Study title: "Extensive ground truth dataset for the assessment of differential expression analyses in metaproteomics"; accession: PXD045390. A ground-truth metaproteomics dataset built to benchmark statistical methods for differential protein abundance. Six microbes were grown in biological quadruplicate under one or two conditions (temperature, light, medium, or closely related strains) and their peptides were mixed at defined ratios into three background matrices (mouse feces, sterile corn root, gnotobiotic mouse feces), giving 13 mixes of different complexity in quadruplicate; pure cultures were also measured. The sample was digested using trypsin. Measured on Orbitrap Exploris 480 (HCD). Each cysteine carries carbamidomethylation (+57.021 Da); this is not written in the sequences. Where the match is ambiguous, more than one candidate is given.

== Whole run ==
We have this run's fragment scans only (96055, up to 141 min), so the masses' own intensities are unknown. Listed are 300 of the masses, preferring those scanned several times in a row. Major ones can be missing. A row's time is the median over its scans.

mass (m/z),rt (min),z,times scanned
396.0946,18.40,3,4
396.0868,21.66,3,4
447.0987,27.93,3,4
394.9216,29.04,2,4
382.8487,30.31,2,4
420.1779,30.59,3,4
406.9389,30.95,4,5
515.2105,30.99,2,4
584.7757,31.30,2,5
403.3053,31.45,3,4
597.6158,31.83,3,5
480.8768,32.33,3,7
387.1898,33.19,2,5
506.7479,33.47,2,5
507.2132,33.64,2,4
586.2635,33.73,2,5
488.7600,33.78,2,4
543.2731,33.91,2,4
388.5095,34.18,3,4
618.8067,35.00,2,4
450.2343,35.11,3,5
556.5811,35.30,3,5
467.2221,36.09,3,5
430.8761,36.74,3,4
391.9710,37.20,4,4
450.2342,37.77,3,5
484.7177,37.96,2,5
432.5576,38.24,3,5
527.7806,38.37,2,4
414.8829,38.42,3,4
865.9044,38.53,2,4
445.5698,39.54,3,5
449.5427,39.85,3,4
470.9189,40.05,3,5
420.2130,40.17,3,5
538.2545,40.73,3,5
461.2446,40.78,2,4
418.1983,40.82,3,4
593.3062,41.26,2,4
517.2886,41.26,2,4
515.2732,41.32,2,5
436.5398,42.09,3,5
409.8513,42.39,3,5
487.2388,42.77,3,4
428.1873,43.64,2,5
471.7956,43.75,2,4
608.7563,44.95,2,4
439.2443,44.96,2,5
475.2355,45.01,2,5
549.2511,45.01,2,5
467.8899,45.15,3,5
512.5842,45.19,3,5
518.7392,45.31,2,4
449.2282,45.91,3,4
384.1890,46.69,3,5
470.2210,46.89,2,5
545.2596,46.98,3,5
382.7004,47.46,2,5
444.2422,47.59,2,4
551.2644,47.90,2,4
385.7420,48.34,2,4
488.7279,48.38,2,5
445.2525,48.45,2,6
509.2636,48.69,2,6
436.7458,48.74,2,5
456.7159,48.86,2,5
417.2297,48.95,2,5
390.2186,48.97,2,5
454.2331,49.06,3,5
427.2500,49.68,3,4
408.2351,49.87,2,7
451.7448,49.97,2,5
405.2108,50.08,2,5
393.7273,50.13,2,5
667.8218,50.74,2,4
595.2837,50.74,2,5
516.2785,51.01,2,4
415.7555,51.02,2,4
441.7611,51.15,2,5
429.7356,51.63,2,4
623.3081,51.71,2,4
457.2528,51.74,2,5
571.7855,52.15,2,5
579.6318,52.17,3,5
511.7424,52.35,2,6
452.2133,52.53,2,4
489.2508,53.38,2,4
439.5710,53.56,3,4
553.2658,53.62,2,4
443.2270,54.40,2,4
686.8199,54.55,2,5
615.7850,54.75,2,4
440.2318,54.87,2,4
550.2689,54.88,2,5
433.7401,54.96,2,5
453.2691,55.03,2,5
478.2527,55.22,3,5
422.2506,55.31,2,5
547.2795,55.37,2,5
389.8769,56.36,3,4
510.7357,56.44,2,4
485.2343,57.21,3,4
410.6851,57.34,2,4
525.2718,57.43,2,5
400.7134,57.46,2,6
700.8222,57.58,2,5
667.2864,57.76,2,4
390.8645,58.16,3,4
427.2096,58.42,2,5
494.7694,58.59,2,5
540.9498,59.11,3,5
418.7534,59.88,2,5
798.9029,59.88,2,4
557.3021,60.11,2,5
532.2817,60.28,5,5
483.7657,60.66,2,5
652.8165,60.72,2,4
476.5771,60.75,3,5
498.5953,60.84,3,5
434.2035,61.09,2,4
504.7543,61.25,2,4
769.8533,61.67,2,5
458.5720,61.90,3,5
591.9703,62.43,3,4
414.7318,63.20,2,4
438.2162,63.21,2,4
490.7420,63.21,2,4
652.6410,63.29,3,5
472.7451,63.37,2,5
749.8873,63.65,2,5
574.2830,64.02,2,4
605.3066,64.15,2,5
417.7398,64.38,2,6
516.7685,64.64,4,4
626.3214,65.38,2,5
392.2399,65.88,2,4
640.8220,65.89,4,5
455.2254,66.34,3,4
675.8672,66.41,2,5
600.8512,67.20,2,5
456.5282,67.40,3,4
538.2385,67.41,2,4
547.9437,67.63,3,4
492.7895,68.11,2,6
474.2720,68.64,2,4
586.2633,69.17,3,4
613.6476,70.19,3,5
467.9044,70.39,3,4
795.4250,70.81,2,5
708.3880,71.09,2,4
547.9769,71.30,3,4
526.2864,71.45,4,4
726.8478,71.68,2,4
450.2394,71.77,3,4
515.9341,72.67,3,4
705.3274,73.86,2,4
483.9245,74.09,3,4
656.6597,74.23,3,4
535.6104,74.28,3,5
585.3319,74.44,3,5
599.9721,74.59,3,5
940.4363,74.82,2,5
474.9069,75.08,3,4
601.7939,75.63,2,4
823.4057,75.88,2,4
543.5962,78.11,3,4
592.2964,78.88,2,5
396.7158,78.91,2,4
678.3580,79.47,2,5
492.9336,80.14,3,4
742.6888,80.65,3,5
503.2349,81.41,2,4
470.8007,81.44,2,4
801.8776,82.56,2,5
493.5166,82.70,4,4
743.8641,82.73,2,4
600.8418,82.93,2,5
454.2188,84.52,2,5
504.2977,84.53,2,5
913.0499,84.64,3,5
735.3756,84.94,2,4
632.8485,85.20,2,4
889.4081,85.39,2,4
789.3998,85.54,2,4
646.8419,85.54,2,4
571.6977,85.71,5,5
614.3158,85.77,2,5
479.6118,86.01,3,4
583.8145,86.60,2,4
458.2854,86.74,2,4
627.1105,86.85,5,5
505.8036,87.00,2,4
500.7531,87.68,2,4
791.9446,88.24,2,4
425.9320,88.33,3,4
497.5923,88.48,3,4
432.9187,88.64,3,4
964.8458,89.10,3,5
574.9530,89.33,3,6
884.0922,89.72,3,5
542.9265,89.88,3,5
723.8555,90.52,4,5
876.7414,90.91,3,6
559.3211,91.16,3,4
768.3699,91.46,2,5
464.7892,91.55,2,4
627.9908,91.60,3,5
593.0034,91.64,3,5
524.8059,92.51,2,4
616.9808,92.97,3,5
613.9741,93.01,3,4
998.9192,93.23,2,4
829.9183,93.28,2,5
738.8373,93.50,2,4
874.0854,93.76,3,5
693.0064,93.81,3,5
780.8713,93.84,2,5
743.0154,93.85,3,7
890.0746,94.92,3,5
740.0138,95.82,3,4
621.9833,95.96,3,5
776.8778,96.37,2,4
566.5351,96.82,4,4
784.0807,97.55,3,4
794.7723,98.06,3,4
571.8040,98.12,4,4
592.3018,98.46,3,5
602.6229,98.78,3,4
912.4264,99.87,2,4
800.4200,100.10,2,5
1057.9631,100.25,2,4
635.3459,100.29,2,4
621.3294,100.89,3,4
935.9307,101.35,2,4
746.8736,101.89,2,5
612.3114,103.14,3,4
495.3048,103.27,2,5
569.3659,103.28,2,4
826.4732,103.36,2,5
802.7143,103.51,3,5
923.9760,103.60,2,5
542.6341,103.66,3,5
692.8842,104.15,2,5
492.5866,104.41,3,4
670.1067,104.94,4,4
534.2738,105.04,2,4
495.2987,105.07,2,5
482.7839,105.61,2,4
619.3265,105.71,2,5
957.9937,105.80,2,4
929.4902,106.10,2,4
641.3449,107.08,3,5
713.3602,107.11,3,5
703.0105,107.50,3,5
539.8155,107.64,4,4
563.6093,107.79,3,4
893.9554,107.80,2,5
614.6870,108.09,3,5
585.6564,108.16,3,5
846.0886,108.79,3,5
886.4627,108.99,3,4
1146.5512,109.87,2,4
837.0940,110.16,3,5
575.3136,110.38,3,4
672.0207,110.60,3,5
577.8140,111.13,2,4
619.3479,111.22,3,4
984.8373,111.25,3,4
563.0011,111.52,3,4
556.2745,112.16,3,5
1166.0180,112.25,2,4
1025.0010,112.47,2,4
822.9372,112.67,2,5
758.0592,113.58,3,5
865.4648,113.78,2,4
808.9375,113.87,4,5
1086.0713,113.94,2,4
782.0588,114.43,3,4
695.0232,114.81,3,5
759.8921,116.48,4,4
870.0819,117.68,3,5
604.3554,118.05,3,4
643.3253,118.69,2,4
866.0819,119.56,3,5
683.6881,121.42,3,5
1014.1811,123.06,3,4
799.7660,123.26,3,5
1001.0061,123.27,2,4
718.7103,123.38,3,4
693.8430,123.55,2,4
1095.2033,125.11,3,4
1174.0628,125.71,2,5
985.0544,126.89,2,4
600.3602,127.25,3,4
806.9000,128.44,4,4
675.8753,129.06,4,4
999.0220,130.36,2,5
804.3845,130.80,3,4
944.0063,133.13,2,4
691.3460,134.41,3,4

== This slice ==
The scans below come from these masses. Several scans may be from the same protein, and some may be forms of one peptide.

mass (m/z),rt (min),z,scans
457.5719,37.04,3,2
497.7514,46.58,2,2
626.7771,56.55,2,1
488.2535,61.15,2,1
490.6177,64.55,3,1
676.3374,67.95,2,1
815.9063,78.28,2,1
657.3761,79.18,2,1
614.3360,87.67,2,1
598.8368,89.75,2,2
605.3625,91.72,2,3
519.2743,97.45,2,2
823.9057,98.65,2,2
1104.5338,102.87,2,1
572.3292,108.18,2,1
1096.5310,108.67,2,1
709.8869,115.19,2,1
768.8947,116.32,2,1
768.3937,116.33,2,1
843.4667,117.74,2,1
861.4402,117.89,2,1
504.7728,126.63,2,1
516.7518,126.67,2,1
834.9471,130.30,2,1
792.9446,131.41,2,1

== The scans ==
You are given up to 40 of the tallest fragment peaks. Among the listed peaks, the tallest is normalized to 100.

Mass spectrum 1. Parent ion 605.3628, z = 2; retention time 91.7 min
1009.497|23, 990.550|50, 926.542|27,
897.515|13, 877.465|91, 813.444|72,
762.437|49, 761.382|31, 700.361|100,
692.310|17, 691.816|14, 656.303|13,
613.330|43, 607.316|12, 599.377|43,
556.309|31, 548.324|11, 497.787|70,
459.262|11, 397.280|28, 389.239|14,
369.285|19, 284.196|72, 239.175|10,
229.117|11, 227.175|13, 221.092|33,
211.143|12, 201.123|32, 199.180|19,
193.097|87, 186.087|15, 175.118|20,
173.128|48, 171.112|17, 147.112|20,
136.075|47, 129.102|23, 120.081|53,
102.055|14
Peaks accounted for:
mz,ion
147.112,y(1) +K
556.309,y(6)
613.330,y(7) +G
700.361,y(8) +S
813.444,y(9) +L
171.112,b(2) +LG
284.196,b(3) +L
397.280,b(4) +L
129.102,y(1)-18
369.285,a(4)
Candidate peptides: {"LGLLLSGPPGTGK": "99%"}
From: AAA-family ATPase protein (pRL80012, Q1M9J4, Rhizobium johnstonii)
Apparently also in the isolation window: GYIDYPILEK (2+), giving b(2) 221.092, y(3) 389.239, y(5) 599.377, y(6) 762.437, y(7) 877.465, y(8) 990.550

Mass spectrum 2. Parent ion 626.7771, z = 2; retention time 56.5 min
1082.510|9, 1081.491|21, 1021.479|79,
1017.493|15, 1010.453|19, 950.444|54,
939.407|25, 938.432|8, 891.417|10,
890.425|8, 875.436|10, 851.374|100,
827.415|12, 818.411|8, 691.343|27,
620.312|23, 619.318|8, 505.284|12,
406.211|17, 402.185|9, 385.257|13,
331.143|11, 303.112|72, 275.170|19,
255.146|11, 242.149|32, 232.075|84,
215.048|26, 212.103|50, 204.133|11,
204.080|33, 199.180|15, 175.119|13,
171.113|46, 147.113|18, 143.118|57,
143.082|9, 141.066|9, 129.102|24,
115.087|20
Peaks accounted for:
mz,ion
147.113,y(1) +K
204.133,y(2) +G
275.170,y(3) +A
406.211,y(4) +M
505.284,y(5) +V
620.312,y(6) +D
691.343,y(7) +A
851.374,y(8) +C
950.444,y(9) +V
1021.479,y(10) +A
232.075,b(2) +AC
303.112,b(3) +A
129.102,y(1)-18
204.080,a(2)
143.118,AV-28 internal
171.113,AV internal
331.143,CAV internal
Candidate peptides: {"ACAVCADVMAGK": "99%"}
From: Uncharacterized protein (A4U53_11285, A0A179BZP7, Rhizobium leguminosarum)

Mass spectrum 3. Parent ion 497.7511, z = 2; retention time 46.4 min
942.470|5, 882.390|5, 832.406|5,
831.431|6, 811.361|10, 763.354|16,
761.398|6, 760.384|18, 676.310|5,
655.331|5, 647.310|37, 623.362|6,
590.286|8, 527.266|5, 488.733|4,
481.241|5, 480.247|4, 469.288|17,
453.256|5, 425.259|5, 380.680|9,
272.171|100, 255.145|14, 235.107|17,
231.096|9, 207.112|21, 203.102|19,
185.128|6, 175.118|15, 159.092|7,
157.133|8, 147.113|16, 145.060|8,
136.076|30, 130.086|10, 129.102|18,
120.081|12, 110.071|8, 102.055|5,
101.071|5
Peaks accounted for:
mz,ion
175.118,y(1) +R
590.286,y(6)
647.310,y(7) +G
760.384,y(8) +I
831.431,y(9) +A
235.107,b(2) +YA
207.112,a(2)
136.076,immonium Y
Candidate peptides: {"YAIGGADTAR": "99%"}
From: AAA-family ATPase protein (pRL80012, Q1M9J4, Rhizobium johnstonii)

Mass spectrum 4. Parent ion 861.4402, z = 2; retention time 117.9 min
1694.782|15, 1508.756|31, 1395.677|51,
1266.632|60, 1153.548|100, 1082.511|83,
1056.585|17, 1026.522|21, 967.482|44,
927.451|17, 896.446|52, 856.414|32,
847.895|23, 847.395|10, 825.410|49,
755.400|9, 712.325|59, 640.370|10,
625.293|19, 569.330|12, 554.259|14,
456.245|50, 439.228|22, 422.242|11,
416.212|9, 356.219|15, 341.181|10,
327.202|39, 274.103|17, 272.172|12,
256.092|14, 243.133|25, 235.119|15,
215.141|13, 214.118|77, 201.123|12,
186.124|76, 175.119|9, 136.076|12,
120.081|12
Peaks accounted for:
mz,ion
175.119,y(1) +R
439.228,y(3) +YT
554.259,y(4) +D
625.293,y(5) +A
712.325,y(6) +S
825.410,y(7) +L
896.446,y(8) +A
967.482,y(9) +A
1082.511,y(10) +D
1153.548,y(11) +A
1266.632,y(12) +L
1395.677,y(13) +E
1508.756,y(14) +L
214.118,b(2) +NV
327.202,b(3) +L
456.245,b(4) +E
569.330,b(5) +L
640.370,b(6) +A
755.400,b(7) +D
186.124,a(2)
201.123,LS internal
243.133,LE internal
256.092,SAD-18 internal
274.103,SAD internal
356.219,LEL internal
136.076,immonium Y
Candidate peptides: {"NVLELADAALSADYTR": "99%"}
From: AAA-family ATPase protein (pRL80012, Q1M9J4, Rhizobium johnstonii)

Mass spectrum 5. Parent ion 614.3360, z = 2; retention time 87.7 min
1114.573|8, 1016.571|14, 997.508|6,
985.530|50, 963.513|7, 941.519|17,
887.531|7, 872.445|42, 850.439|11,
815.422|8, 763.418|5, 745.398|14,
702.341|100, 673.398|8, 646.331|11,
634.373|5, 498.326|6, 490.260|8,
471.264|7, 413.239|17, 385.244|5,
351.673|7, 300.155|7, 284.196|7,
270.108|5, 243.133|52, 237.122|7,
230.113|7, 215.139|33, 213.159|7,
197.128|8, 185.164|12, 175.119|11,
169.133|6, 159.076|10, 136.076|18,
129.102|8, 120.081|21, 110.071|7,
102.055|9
Peaks accounted for:
mz,ion
175.119,y(1) +R
490.260,y(4) +ESV
702.341,y(6) +PD
351.673,y(6)^2
815.422,y(7) +L
872.445,y(8) +G
985.530,y(9) +L
1114.573,y(10) +E
243.133,b(2) +IE
413.239,b(4) +LG
215.139,a(2)
385.244,a(4)
284.196,LGL internal
300.155,ELG internal
102.055,immonium E
Candidate peptides: {"IELGLPDESVR": "99%"}
From: AAA-family ATPase protein (pRL80012, Q1M9J4, Rhizobium johnstonii)

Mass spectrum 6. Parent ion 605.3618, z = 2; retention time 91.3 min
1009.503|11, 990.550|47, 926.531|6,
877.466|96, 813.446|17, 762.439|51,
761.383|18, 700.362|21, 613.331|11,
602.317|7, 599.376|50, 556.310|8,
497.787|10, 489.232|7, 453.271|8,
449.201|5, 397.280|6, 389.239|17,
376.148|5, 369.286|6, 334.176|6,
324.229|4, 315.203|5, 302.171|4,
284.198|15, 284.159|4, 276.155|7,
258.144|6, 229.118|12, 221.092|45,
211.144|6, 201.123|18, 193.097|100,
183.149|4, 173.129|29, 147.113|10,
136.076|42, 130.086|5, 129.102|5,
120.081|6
Same precursor as scan 1 and at about the same time. Shared peaks include scan 1's b(3), b(4), y(1), y(6), y(7), y(8) and y(9).
Peaks accounted for:
mz,ion
147.113,y(1) +K
556.310,y(6)
613.331,y(7) +G
700.362,y(8) +S
813.446,y(9) +L
926.531,y(10) +L
284.198,b(3) +LGL
397.280,b(4) +L
129.102,y(1)-18
130.086,y(1)-17
369.286,a(4)
Candidate peptides: {"LGLLLSGPPGTGK": "90%"}
From: AAA-family ATPase protein (pRL80012, Q1M9J4, Rhizobium johnstonii)
Apparently also in the isolation window: GYIDYPILEK (2+), giving b(2) 221.092, y(2) 276.155, b(3) 334.176, y(3) 389.239, b(4) 449.201, y(5) 599.376, y(6) 762.439, y(7) 877.466, y(8) 990.550

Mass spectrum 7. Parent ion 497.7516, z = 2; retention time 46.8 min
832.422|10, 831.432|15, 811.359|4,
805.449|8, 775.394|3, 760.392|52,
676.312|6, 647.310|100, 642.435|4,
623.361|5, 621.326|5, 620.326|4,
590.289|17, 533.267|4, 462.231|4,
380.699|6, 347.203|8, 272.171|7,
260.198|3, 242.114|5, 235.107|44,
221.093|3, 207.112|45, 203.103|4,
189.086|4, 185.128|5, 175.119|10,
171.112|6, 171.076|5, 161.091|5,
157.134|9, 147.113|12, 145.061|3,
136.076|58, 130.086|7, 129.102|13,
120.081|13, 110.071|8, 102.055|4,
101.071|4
Same precursor as scan 3 and at about the same time. Recurring here: scan 3's b(2), y(1), y(6), y(7), y(8) and y(9).
Peaks accounted for:
mz,ion
175.119,y(1) +R
347.203,y(3) +TA
590.289,y(6) +GAD
647.310,y(7) +G
760.392,y(8) +I
380.699,y(8)^2
831.432,y(9) +A
235.107,b(2) +YA
462.231,b(5) +IGG
533.267,b(6) +A
207.112,a(2)
157.134,AI-28 internal
171.112,IG internal
185.128,AI internal
136.076,immonium Y
Candidate peptides: {"YAIGGADTAR": "99%"}
From: AAA-family ATPase protein (pRL80012, Q1M9J4, Rhizobium johnstonii)

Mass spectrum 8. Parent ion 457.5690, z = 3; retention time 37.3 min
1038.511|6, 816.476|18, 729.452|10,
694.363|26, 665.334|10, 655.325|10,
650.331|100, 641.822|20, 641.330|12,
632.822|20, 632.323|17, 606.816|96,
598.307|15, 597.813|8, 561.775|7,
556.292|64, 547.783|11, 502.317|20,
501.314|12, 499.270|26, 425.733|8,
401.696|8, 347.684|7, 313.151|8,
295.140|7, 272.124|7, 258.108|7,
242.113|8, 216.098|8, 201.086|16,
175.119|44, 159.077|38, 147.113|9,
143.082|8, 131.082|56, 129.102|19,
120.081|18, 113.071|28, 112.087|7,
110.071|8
Peaks accounted for: no ion series assigned
Candidate peptides: not identified

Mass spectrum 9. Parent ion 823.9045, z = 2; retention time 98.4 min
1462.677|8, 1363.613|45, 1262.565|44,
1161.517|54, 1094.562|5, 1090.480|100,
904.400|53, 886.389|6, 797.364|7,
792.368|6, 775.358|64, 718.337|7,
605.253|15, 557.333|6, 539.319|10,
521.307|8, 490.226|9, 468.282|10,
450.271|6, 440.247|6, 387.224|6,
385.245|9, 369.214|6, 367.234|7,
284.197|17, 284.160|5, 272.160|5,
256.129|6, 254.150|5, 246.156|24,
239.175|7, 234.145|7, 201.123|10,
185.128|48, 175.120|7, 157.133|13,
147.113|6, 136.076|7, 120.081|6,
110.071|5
Peaks accounted for:
mz,ion
175.120,y(1) +R
246.156,y(2) +A
490.226,y(4) +ED
605.253,y(5) +D
718.337,y(6) +L
775.358,y(7) +G
904.400,y(8) +E
1090.480,y(9) +W
1161.517,y(10) +A
1262.565,y(11) +T
1363.613,y(12) +T
1462.677,y(13) +V
185.128,b(2) +LA
284.197,b(3) +V
385.245,b(4) +T
557.333,b(6) +TA
886.389,y(8)-18
367.234,b(4)-18
468.282,b(5)-18
539.319,b(6)-18
157.133,a(2)
201.123,VT internal
254.150,AVT-18 internal
272.160,AVT internal
Candidate peptides: {"LAVTTAWEGLDEDAR": "99%"}
From: SMP-30/Gluconolactonase/LRE-like region domain-containing protein (RL0914, Q1MKU3, Rhizobium johnstonii)

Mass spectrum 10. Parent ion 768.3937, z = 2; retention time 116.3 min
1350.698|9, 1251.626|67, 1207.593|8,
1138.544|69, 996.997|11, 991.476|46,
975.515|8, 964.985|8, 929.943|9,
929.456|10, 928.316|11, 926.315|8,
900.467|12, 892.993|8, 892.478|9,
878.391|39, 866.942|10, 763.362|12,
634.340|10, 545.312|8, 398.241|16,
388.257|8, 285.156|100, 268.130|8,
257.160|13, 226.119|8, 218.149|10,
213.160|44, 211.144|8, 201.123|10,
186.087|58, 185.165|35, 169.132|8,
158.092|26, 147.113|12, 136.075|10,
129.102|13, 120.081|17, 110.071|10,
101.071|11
Peaks accounted for:
mz,ion
147.113,y(1) +K
218.149,y(2) +A
388.257,y(4) +AV
763.362,y(7) +EMD
878.391,y(8) +D
991.476,y(9) +L
1138.544,y(10) +F
1251.626,y(11) +L
1350.698,y(12) +V
186.087,b(2) +NA
285.156,b(3) +V
398.241,b(4) +L
545.312,b(5) +F
129.102,y(1)-18
201.123,y(2)-17
268.130,b(3)-17
158.092,a(2)
257.160,a(3)
185.165,VL-28 internal
213.160,VL internal
120.081,immonium F
Candidate peptides: {"NAVLFLDEMDAVAK": "99%"}
From: AAA-family ATPase protein (pRL80012, Q1M9J4, Rhizobium johnstonii)

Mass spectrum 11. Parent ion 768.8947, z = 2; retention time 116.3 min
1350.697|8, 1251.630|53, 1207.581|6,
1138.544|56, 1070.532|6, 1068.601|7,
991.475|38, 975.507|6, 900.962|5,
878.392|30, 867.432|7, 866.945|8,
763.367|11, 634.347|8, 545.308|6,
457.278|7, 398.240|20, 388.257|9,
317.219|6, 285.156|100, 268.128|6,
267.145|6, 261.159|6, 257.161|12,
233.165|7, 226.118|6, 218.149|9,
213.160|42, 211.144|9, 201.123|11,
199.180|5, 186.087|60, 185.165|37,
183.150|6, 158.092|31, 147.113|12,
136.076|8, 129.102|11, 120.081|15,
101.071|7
Peaks accounted for:
mz,ion
147.113,y(1) +K
218.149,y(2) +A
317.219,y(3) +V
388.257,y(4) +A
763.367,y(7) +EMD
878.392,y(8) +D
991.475,y(9) +L
1138.544,y(10) +F
1251.630,y(11) +L
1350.697,y(12) +V
186.087,b(2) +NA
285.156,b(3) +V
398.240,b(4) +L
545.308,b(5) +F
129.102,y(1)-18
201.123,y(2)-17
267.145,b(3)-18
268.128,b(3)-17
158.092,a(2)
257.161,a(3)
185.165,VL-28 internal
213.160,VL internal
233.165,LF-28 internal
261.159,LF internal
120.081,immonium F
Candidate peptides: {"NAVLFLDEMDAVAK with an M+1 precursor": "99%"}
From: AAA-family ATPase protein (pRL80012, Q1M9J4, Rhizobium johnstonii)

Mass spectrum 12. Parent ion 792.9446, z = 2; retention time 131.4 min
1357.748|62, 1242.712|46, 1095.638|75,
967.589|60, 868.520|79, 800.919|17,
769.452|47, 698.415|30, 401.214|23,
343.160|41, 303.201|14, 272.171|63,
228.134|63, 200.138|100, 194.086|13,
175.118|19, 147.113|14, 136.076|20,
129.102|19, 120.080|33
Peaks accounted for:
mz,ion
175.118,y(1) +R
272.171,y(2) +P
401.214,y(3) +E
698.415,y(6) +ALL
769.452,y(7) +A
868.520,y(8) +V
967.589,y(9) +V
1095.638,y(11) +GA
1242.712,y(12) +F
1357.748,y(13) +D
228.134,b(2) +NI
343.160,b(3) +D
200.138,a(2)
120.080,immonium F
Candidate peptides: {"NIDFGAVVAALLEPR": "99%"}
From: AAA-family ATPase protein (pRL80012, Q1M9J4, Rhizobium johnstonii)

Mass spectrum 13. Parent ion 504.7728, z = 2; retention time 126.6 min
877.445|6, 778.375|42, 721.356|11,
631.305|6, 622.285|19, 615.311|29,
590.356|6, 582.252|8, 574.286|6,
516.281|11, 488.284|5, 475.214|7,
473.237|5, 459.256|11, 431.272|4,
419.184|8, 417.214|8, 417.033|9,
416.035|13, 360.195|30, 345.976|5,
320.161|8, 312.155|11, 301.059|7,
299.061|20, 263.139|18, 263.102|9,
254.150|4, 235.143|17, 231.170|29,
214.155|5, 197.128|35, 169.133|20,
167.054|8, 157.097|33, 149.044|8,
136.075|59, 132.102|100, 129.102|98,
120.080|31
Peaks accounted for:
mz,ion
132.102,y(1) +I
231.170,y(2) +V
590.356,y(5) +PVY
157.097,b(2) +GV
615.311,b(6)
778.375,b(7) +Y
877.445,b(8) +V
129.102,a(2)
169.133,PV-28 internal
197.128,PV internal
235.143,VY-28 internal
263.102,FD internal
263.139,VY internal
312.155,DPV internal
459.256,PVYV internal
120.080,immonium F
136.075,immonium Y
Candidate peptides: {"GVFDPVYVI": "99%"}
From: SMP-30/Gluconolactonase/LRE-like region domain-containing protein (RL0914, Q1MKU3, Rhizobium johnstonii)

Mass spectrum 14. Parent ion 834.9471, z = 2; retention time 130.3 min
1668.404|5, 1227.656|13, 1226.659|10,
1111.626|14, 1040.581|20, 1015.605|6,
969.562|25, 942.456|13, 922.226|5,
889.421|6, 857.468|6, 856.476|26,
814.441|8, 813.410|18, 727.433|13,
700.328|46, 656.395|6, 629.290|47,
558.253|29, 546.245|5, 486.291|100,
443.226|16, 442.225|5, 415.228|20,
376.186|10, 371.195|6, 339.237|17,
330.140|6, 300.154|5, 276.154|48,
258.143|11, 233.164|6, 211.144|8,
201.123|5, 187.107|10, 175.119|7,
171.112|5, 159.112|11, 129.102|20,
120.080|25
Peaks accounted for:
mz,ion
276.154,y(2) +KE
486.291,y(4) +PI
656.395,y(6) +GI
727.433,y(7) +A
856.476,y(8) +E
969.562,y(9) +I
1111.626,y(11) +AA
1226.659,y(12) +D
330.140,b(3) +(pyro)-QAF
443.226,b(4) +I
558.253,b(5) +D
629.290,b(6) +A
700.328,b(7) +A
813.410,b(8) +I
942.456,b(9) +E
258.143,y(2)-18
171.112,GI internal
211.144,IP internal
300.154,IDA internal
339.237,PIK internal
376.186,FID internal
120.080,immonium F
1227.656,y(12) M+1
Candidate peptides: {"(pyro)-QAFIDAAIEAGIPIKE": "99%"}
From: Uncharacterized protein (A4U53_11285, A0A179BZP7, Rhizobium leguminosarum)

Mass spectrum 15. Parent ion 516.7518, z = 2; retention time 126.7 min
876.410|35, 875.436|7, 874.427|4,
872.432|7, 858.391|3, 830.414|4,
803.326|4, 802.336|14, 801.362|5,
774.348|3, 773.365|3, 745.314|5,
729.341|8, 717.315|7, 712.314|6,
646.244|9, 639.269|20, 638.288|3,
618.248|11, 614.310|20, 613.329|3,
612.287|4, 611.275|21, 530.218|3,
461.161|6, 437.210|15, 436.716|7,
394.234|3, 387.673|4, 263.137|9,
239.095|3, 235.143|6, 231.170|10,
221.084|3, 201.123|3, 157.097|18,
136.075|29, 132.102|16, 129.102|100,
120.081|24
Relative to scan 13, the neutral mass is about 23.96 Da heavier. The peaks in common include that scan's b(2), y(1) and y(2). Shifted by that mass: that scan's b(6) to 639.269, b(7) to 802.336.
Peaks accounted for:
mz,ion
132.102,y(1) +I
231.170,y(2) +V
394.234,y(3) +Y
729.341,y(6) +D(al)PV
876.410,y(7) +F
157.097,b(2) +GV
639.269,b(6)
802.336,b(7) +Y
858.391,y(7)-18
129.102,a(2)
611.275,a(6)
235.143,VY-28 internal
263.137,VY internal
120.081,immonium F
136.075,immonium Y
Candidate peptides: {"GVFDPVYVI plus an aluminium ion in place of three protons (+23.958 Da), site not determined": "90%"}
From: SMP-30/Gluconolactonase/LRE-like region domain-containing protein (RL0914, Q1MKU3, Rhizobium johnstonii)

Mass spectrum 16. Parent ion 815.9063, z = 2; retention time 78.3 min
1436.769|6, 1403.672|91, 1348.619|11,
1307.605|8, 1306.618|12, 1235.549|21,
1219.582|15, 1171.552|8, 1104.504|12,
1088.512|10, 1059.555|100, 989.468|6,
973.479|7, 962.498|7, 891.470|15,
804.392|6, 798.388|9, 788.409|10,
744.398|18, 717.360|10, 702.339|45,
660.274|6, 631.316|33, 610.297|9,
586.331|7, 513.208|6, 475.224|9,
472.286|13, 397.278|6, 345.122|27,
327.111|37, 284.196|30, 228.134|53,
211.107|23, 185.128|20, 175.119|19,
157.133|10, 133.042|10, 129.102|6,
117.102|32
Peaks accounted for:
mz,ion
175.119,y(1) +R
475.224,y(4) +NAD
631.316,y(6) +GV
744.398,y(7) +I
891.470,y(8) +F
962.498,y(9) +A
1059.555,y(10) +P
1219.582,y(11) +C
610.297,y(11)^2
1306.618,y(12) +S
1403.672,y(13) +P
702.339,y(13)^2
228.134,b(2) +VQ
211.107,b(2)-17
327.111,PSC-18 internal
345.122,PSC internal
513.208,PSCPA internal
133.042,immonium C(cam)
Candidate peptides: {"VQPSCPAFIGVNADR": "99%"}
From: SMP-30/Gluconolactonase/LRE-like region domain-containing protein (RL0914, Q1MKU3, Rhizobium johnstonii)

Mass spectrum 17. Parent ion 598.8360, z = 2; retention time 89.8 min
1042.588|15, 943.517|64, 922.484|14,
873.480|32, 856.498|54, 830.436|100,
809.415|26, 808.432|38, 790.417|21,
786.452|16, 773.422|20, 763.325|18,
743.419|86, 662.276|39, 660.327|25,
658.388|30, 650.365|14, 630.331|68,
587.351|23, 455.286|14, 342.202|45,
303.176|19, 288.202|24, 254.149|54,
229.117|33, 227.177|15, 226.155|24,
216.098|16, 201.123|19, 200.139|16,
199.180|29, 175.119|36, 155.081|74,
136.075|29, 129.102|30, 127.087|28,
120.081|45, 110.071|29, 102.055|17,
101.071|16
Peaks accounted for:
mz,ion
175.119,y(1) +R
303.176,y(2) +Q
660.327,y(5) +DLE
830.436,y(7) +GL
943.517,y(8) +L
1042.588,y(9) +V
155.081,b(2) +GP
254.149,b(3) +V
127.087,a(2)
226.155,a(3)
342.202,LDL internal
101.071,immonium Q
102.055,immonium E
Candidate peptides: {"GPVLGLDLEQR": "99%"}
From: Multicopper oxidase (RL1889, Q1MI27, Rhizobium johnstonii)
Apparently also in the isolation window: RPIAPDASLSQAADILR (3+), giving y(2) 288.202, y(5) 587.351, b(6) 650.365, y(6) 658.388, b(8) 808.432, y(8) 873.480

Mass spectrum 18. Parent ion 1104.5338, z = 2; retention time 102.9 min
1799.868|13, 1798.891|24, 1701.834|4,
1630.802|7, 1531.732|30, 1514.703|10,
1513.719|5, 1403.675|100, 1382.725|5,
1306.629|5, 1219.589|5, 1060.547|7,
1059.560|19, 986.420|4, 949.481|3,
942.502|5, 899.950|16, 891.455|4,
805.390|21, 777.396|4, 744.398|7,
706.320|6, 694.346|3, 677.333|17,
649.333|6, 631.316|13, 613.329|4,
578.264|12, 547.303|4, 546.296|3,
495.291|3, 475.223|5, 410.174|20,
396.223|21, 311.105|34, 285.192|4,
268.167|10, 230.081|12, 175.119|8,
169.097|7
Relative to scan 16, the neutral mass is about 577.25 Da heavier. The peaks in common include scan 16's y(1), y(4), y(6), y(7), y(10), y(11), y(12) and y(13). Shifted by that mass: that scan's b(2) to 805.390 (b(7) here).
Peaks accounted for:
mz,ion
175.119,y(1) +R
475.223,y(4) +NAD
631.316,y(6) +GV
744.398,y(7) +I
1059.560,y(10) +PAF
1219.589,y(11) +C
1306.629,y(12) +S
1403.675,y(13) +P
1531.732,y(14) +Q
1630.802,y(15) +V
1701.834,y(16) +A
1798.891,y(17) +P
899.950,y(17)^2
949.481,y(18)^2 +V
311.105,b(2) +YM(ox)
410.174,b(3) +V
578.264,b(5) +PA
677.333,b(6) +V
805.390,b(7) +Q
1513.719,y(14)-18
1514.703,y(14)-17
777.396,a(7)
169.097,PA internal
268.167,VPA internal
396.223,PAVQ internal
Candidate peptides: {"YM(ox)VPAVQPSCPAFIGVNADR": "99%"}
From: SMP-30/Gluconolactonase/LRE-like region domain-containing protein (RL0914, Q1MKU3, Rhizobium johnstonii)

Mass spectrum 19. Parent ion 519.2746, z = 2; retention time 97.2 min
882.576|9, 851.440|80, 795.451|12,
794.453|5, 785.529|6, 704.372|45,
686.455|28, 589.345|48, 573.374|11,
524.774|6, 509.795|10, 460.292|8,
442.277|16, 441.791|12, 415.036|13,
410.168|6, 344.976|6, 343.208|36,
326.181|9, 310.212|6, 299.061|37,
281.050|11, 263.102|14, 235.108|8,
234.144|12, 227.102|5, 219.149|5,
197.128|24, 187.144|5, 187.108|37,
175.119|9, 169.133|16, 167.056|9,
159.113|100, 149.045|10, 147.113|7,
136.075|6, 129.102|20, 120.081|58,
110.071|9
Peaks accounted for:
mz,ion
175.119,y(1) +R
343.208,y(3) +PA
442.277,y(4) +V
589.345,y(5) +F
704.372,y(6) +D
851.440,y(7) +F
187.108,b(2) +SV
326.181,y(3)-17
159.113,a(2)
169.133,VP-28 internal
197.128,VP internal
235.108,FD-28 internal
263.102,FD internal
410.168,FDF internal
120.081,immonium F
Candidate peptides: {"SVFDFVPAR": "99%"}
From: AAA-family ATPase protein (pRL80012, Q1M9J4, Rhizobium johnstonii)
Apparently also in the isolation window: GVPVLILTAR (2+), giving y(5) 573.374, y(6) 686.455, y(7) 785.529, y(8) 882.576

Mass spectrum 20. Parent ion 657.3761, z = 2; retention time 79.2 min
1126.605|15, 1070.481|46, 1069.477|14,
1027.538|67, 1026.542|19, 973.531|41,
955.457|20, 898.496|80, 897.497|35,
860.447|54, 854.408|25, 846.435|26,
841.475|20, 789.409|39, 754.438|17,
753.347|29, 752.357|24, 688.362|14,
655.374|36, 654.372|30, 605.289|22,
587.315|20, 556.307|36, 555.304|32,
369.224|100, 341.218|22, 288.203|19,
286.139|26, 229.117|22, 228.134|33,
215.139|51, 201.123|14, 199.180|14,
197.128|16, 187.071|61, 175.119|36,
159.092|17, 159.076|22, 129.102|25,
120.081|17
Peaks accounted for:
mz,ion
175.119,y(1) +R
288.203,y(2) +I
587.315,y(5) +PSD
688.362,y(6) +T
789.409,y(7) +T
860.447,y(8) +A
973.531,y(9) +L
228.134,b(3) +AGV
341.218,b(4) +I
1026.542,b(11)
Candidate peptides: {"AGVILATTPSDIR": "99%"}
From: Multicopper oxidase (RL1889, Q1MI27, Rhizobium johnstonii)
Apparently also in the isolation window: GEVEGSVVWPPR (2+), giving b(2) 187.071, b(3) 286.139, y(3) 369.224, y(4) 555.304, y(5) 654.372, y(8) 897.497

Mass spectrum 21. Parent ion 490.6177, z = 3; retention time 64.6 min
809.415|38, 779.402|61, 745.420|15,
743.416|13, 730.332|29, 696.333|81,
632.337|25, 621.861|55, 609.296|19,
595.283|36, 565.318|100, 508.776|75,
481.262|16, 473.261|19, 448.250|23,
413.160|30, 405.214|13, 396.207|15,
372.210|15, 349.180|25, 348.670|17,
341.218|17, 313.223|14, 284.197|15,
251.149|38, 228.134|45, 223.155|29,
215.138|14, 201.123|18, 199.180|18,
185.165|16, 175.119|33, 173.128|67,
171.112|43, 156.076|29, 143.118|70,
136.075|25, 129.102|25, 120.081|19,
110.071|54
Compared with scan 20, the neutral mass is about 156.09 Da heavier. Recurring here: that scan's b(3), b(4) and y(1). Moved by the same mass: that scan's y(5) to 743.416 (y(6) here).
Peaks accounted for:
mz,ion
175.119,y(1) +R
743.416,y(6)
372.210,y(6)^2
473.261,y(8)^2 +TT
508.776,y(9)^2 +A
565.318,y(10)^2 +L
621.861,y(11)^2 +I
228.134,b(3) +AGV
341.218,b(4) +I
313.223,a(4)
Candidate peptides: {"AGVILATTPSDIRR": "90%"}
From: Multicopper oxidase (RL1889, Q1MI27, Rhizobium johnstonii)
Apparently also in the isolation window: GLLTM(ox)VSSR (2+), giving b(2) 171.112, b(3) 284.197, y(3) 349.180, y(4) 448.250, y(5) 595.283, y(6) 696.333, y(7) 809.415

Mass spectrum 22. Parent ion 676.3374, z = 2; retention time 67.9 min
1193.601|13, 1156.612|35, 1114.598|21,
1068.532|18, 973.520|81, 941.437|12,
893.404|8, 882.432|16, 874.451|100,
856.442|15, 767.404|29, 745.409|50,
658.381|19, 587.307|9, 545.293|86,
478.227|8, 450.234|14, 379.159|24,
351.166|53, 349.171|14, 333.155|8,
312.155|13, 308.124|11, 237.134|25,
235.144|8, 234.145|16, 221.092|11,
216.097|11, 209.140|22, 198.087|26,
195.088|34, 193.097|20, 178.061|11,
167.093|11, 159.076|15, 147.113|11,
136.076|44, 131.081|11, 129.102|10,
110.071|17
Peaks accounted for:
mz,ion
147.113,y(1) +K
234.145,y(2) +S
349.171,y(3) +D
545.293,y(5) +PV
658.381,y(6) +L
745.409,y(7) +S
874.451,y(8) +E
973.520,y(9) +V
1193.601,y(11) +GY
159.076,b(2) +AS
216.097,b(3) +G
379.159,b(4) +Y
478.227,b(5) +V
129.102,y(1)-18
856.442,y(8)-18
198.087,b(3)-18
131.081,a(2)
351.166,a(4)
450.234,a(5)
193.097,GY-28 internal
221.092,GY internal
308.124,SGY internal
312.155,PVD internal
136.076,immonium Y
Candidate peptides: {"ASGYVESLPVDSK": "99%"}
From: AAA-family ATPase protein (pRL80012, Q1M9J4, Rhizobium johnstonii)

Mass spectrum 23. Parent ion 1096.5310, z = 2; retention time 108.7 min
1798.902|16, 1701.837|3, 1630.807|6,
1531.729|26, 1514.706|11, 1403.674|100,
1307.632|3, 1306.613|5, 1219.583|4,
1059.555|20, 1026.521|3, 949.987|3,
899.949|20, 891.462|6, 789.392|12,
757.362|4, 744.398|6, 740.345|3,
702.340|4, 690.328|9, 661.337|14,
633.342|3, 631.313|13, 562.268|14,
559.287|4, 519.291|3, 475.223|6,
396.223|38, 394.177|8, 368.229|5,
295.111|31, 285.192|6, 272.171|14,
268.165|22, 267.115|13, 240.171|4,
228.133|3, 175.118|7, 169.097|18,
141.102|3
Relative to scan 18, this peptide measures about 16.01 Da lighter. Shared peaks include that scan's y(11), y(12), y(13), y(14), y(15), y(16), y(17) and y(17)^2. Moved by the same mass: that scan's b(3) to 394.177, b(5) to 562.268, b(6) to 661.337, b(7) to 789.392.
Peaks accounted for:
mz,ion
175.118,y(1) +R
475.223,y(4) +NAD
631.313,y(6) +GV
744.398,y(7) +I
891.462,y(8) +F
1059.555,y(10) +PA
1219.583,y(11) +C
1306.613,y(12) +S
1403.674,y(13) +P
702.340,y(13)^2
1531.729,y(14) +Q
1630.807,y(15) +V
1701.837,y(16) +A
1798.902,y(17) +P
899.949,y(17)^2
295.111,b(2) +YM
394.177,b(3) +V
562.268,b(5) +PA
661.337,b(6) +V
789.392,b(7) +Q
1514.706,y(14)-17
757.362,y(14)-18^2
267.115,a(2)
633.342,a(6)
141.102,PA-28 internal
169.097,PA internal
228.133,VQ internal
268.165,VPA internal
396.223,PAVQ internal
Candidate peptides: {"YMVPAVQPSCPAFIGVNADR": "99%"}
From: SMP-30/Gluconolactonase/LRE-like region domain-containing protein (RL0914, Q1MKU3, Rhizobium johnstonii)

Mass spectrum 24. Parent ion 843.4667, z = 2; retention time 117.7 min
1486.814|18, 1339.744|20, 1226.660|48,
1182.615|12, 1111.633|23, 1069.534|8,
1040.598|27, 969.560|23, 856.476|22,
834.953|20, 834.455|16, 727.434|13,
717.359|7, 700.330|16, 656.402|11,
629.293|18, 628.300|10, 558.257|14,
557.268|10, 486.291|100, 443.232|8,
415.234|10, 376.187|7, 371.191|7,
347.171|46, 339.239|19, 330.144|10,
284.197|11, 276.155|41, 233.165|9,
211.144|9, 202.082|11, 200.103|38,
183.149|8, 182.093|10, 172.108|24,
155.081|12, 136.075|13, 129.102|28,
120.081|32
Compared with scan 14, this peptide measures about 17.04 Da heavier. Recurring here: that scan's y(2), y(4), y(6), y(7), y(8), y(9), y(11) and y(12). Shifted by that mass: scan 14's b(3) to 347.171, b(7) to 717.359.
Peaks accounted for:
mz,ion
276.155,y(2) +KE
486.291,y(4) +PI
656.402,y(6) +GI
727.434,y(7) +A
856.476,y(8) +E
969.560,y(9) +I
1040.598,y(10) +A
1111.633,y(11) +A
1226.660,y(12) +D
1339.744,y(13) +I
1486.814,y(14) +F
200.103,b(2) +QA
347.171,b(3) +F
717.359,b(7)
182.093,b(2)-18
330.144,b(3)-17
443.232,b(4)-17
557.268,b(5)-18
558.257,b(5)-17
629.293,b(6)-17
700.330,b(7)-17
1069.534,b(11)-18
1182.615,b(12)-18
172.108,a(2)
834.455,p-18^2
183.149,IP-28 internal
211.144,IP internal
339.239,PIK internal
371.191,IDAA internal
376.187,FID internal
120.081,immonium F
834.953,p-18^2 M+1
Candidate peptides: {"QAFIDAAIEAGIPIKE": "90%"}
From: Uncharacterized protein (A4U53_11285, A0A179BZP7, Rhizobium leguminosarum)

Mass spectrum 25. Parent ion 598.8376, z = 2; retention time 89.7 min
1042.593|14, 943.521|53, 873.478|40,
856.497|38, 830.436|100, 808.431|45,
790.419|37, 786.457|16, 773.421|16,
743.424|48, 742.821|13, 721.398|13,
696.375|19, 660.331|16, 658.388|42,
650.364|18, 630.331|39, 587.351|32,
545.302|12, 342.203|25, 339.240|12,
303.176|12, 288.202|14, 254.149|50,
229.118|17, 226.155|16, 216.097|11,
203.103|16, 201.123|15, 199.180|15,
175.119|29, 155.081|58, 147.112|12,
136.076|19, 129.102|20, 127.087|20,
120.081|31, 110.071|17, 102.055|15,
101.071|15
Same precursor as scan 17 and at about the same time. Recurring here: that scan's b(2), b(3), y(1), y(2), y(5), y(7), y(8) and y(9).
Peaks accounted for:
mz,ion
175.119,y(1) +R
303.176,y(2) +Q
545.302,y(4) +LE
660.331,y(5) +D
773.421,y(6) +L
830.436,y(7) +G
943.521,y(8) +L
1042.593,y(9) +V
155.081,b(2) +GP
254.149,b(3) +V
127.087,a(2)
226.155,a(3)
342.203,LDL internal
101.071,immonium Q
102.055,immonium E
Candidate peptides: {"GPVLGLDLEQR": "99%"}
From: Multicopper oxidase (RL1889, Q1MI27, Rhizobium johnstonii)
Apparently also in the isolation window: RPIAPDASLSQAADILR (3+), giving y(2) 288.202, y(5) 587.351, b(6) 650.364, y(6) 658.388, b(7) 721.398, b(8) 808.431, y(8) 873.478

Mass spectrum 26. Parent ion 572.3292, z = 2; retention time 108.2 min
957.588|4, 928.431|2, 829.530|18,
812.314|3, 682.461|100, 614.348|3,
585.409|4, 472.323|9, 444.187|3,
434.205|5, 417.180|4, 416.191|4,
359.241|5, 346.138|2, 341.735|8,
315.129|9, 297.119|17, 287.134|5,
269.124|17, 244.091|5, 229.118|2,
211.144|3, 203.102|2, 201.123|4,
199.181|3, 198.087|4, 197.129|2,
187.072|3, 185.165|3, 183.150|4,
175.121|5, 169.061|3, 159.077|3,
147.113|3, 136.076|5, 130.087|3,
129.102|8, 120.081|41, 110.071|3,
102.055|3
Peaks accounted for:
mz,ion
175.121,y(1) +R
359.241,y(3) +AL
472.323,y(4) +L
585.409,y(5) +I
682.461,y(6) +P
341.735,y(6)^2
829.530,y(7) +F
957.588,y(9) +GA
187.072,b(2) +EG
244.091,b(3) +G
315.129,b(4) +A
169.061,b(2)-18
297.119,b(4)-18
444.187,b(5)-18
102.055,a(1)
159.077,a(2)
287.134,a(4)
183.150,PI-28 internal
211.144,PI internal
120.081,immonium F
Candidate peptides: {"EGGAFPILALR": "99%"}
From: Multicopper oxidase (RL1889, Q1MI27, Rhizobium johnstonii)

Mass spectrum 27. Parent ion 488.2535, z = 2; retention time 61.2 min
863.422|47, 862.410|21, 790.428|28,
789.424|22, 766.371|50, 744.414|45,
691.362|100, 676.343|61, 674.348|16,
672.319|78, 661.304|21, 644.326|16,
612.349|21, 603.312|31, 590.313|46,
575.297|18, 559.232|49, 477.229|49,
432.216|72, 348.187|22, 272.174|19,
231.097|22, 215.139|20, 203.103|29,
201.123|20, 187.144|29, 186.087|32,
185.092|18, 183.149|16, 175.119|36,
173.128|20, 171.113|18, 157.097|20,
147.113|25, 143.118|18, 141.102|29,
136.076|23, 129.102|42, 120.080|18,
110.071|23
Peaks accounted for:
mz,ion
147.113,y(1) +K
590.313,y(6)
862.410,y(9) +SGQ
201.123,b(2) +LS
129.102,y(1)-18
173.128,a(2)
Candidate peptides: {"LSGQSLEGGK": "35%", "LGSLEGM(ox)PR": "10%"}
More than one sequence is compatible with the scan.
From: Alpha/beta fold hydrolase (DLJ82_4338, A0A2Z4YKS2, Rhizobium leguminosarum), if the peptide is right

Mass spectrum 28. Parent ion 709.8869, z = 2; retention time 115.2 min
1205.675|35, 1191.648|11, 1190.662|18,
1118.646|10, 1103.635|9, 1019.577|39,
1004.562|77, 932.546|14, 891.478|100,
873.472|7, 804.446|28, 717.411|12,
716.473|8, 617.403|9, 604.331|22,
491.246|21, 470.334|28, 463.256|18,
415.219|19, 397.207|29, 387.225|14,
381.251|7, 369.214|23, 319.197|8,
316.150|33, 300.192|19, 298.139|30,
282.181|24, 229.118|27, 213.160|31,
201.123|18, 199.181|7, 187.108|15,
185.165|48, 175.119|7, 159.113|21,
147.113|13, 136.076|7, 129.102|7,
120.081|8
Peaks accounted for:
mz,ion
147.113,y(1) +K
319.197,y(3) +TA
491.246,y(5) +GD
604.331,y(6) +L
717.411,y(7) +L
804.446,y(8) +S
891.478,y(9) +S
1004.562,y(10) +I
1103.635,y(11) +V
1190.662,y(12) +S
229.118,b(2) +LD
316.150,b(3) +S
415.219,b(4) +V
129.102,y(1)-18
873.472,y(9)-18
298.139,b(3)-18
397.207,b(4)-18
201.123,a(2)
387.225,a(4)
159.113,SV-28 internal
187.108,SV internal
Candidate peptides: {"LDSVISSLLGDTAK": "99%"}
From: AAA-family ATPase protein (pRL80012, Q1M9J4, Rhizobium johnstonii)
Apparently also in the isolation window: VLSVSSEVFPLIK (2+), giving b(2) 213.160, b(3) 300.192, y(4) 470.334, y(5) 617.403, y(6) 716.473, y(8) 932.546, y(9) 1019.577, y(10) 1118.646, y(11) 1205.675

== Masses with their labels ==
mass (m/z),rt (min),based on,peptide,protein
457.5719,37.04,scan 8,unlabelled,-
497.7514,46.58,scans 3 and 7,YAIGGADTAR,AAA-family ATPase protein (Q1M9J4)
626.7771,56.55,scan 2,ACAVCADVMAGK,Uncharacterized protein (A0A179BZP7)
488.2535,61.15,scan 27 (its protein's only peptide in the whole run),LSGQSLEGGK (only a guess),"Alpha/beta fold hydrolase (A0A2Z4YKS2), if the peptide is right (rests on one peptide)"
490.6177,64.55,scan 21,AGVILATTPSDIRR,Multicopper oxidase (Q1MI27)
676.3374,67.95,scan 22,ASGYVESLPVDSK,AAA-family ATPase protein (Q1M9J4)
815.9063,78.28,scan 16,VQPSCPAFIGVNADR,SMP-30/Gluconolactonase/LRE-like region domain-containing protein (Q1MKU3)
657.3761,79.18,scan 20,AGVILATTPSDIR,Multicopper oxidase (Q1MI27)
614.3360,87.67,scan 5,IELGLPDESVR,AAA-family ATPase protein (Q1M9J4)
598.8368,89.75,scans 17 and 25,GPVLGLDLEQR,Multicopper oxidase (Q1MI27)
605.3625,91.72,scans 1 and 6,LGLLLSGPPGTGK,AAA-family ATPase protein (Q1M9J4)
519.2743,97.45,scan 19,SVFDFVPAR,AAA-family ATPase protein (Q1M9J4)
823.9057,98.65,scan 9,LAVTTAWEGLDEDAR,SMP-30/Gluconolactonase/LRE-like region domain-containing protein (Q1MKU3)
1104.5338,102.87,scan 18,YM(ox)VPAVQPSCPAFIGVNADR,SMP-30/Gluconolactonase/LRE-like region domain-containing protein (Q1MKU3)
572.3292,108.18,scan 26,EGGAFPILALR,Multicopper oxidase (Q1MI27)
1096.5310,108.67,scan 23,YMVPAVQPSCPAFIGVNADR,SMP-30/Gluconolactonase/LRE-like region domain-containing protein (Q1MKU3)
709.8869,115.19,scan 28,LDSVISSLLGDTAK,AAA-family ATPase protein (Q1M9J4)
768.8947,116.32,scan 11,NAVLFLDEMDAVAK with an M+1 precursor,AAA-family ATPase protein (Q1M9J4)
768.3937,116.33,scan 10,NAVLFLDEMDAVAK,AAA-family ATPase protein (Q1M9J4)
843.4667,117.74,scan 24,QAFIDAAIEAGIPIKE,Uncharacterized protein (A0A179BZP7)
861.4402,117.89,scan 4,NVLELADAALSADYTR,AAA-family ATPase protein (Q1M9J4)
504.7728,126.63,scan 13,GVFDPVYVI,SMP-30/Gluconolactonase/LRE-like region domain-containing protein (Q1MKU3)
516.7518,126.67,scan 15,GVFDPVYVI with an aluminium ion in place of three protons (+23.958 Da) (unlocalised),SMP-30/Gluconolactonase/LRE-like region domain-containing protein (Q1MKU3)
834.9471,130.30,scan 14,(pyro)-QAFIDAAIEAGIPIKE,Uncharacterized protein (A0A179BZP7)
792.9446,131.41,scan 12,NIDFGAVVAALLEPR,AAA-family ATPase protein (Q1M9J4)

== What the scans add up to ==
- Scans 1, 3, 4, 5, 6, 7, 10, 11, 12, 19, 22 and 28: 9 peptides of AAA-family ATPase protein (pRL80012, Q1M9J4, Rhizobium johnstonii). These scans cover residues 7-22, 59-71, 119-131, 151-164, 168-190, 243-253, 303-317 and 345-354 of its 374 residues.
- Scans 2, 14 and 24: 2 peptides of Uncharacterized protein (A4U53_11285, A0A179BZP7, Rhizobium leguminosarum). These scans cover residues 47-58 and 66-81 of its 81 residues.
- Scans 9, 13, 15, 16, 18 and 23: 4 peptides of SMP-30/Gluconolactonase/LRE-like region domain-containing protein (RL0914, Q1MKU3, Rhizobium johnstonii). These scans cover residues 235-269 and 287-295 of its 295 residues.
- Scans 17, 20, 21, 25 and 26: 4 peptides of Multicopper oxidase (RL1889, Q1MI27, Rhizobium johnstonii). These scans cover residues 315-325, 332-345 and 354-364 of its 492 residues.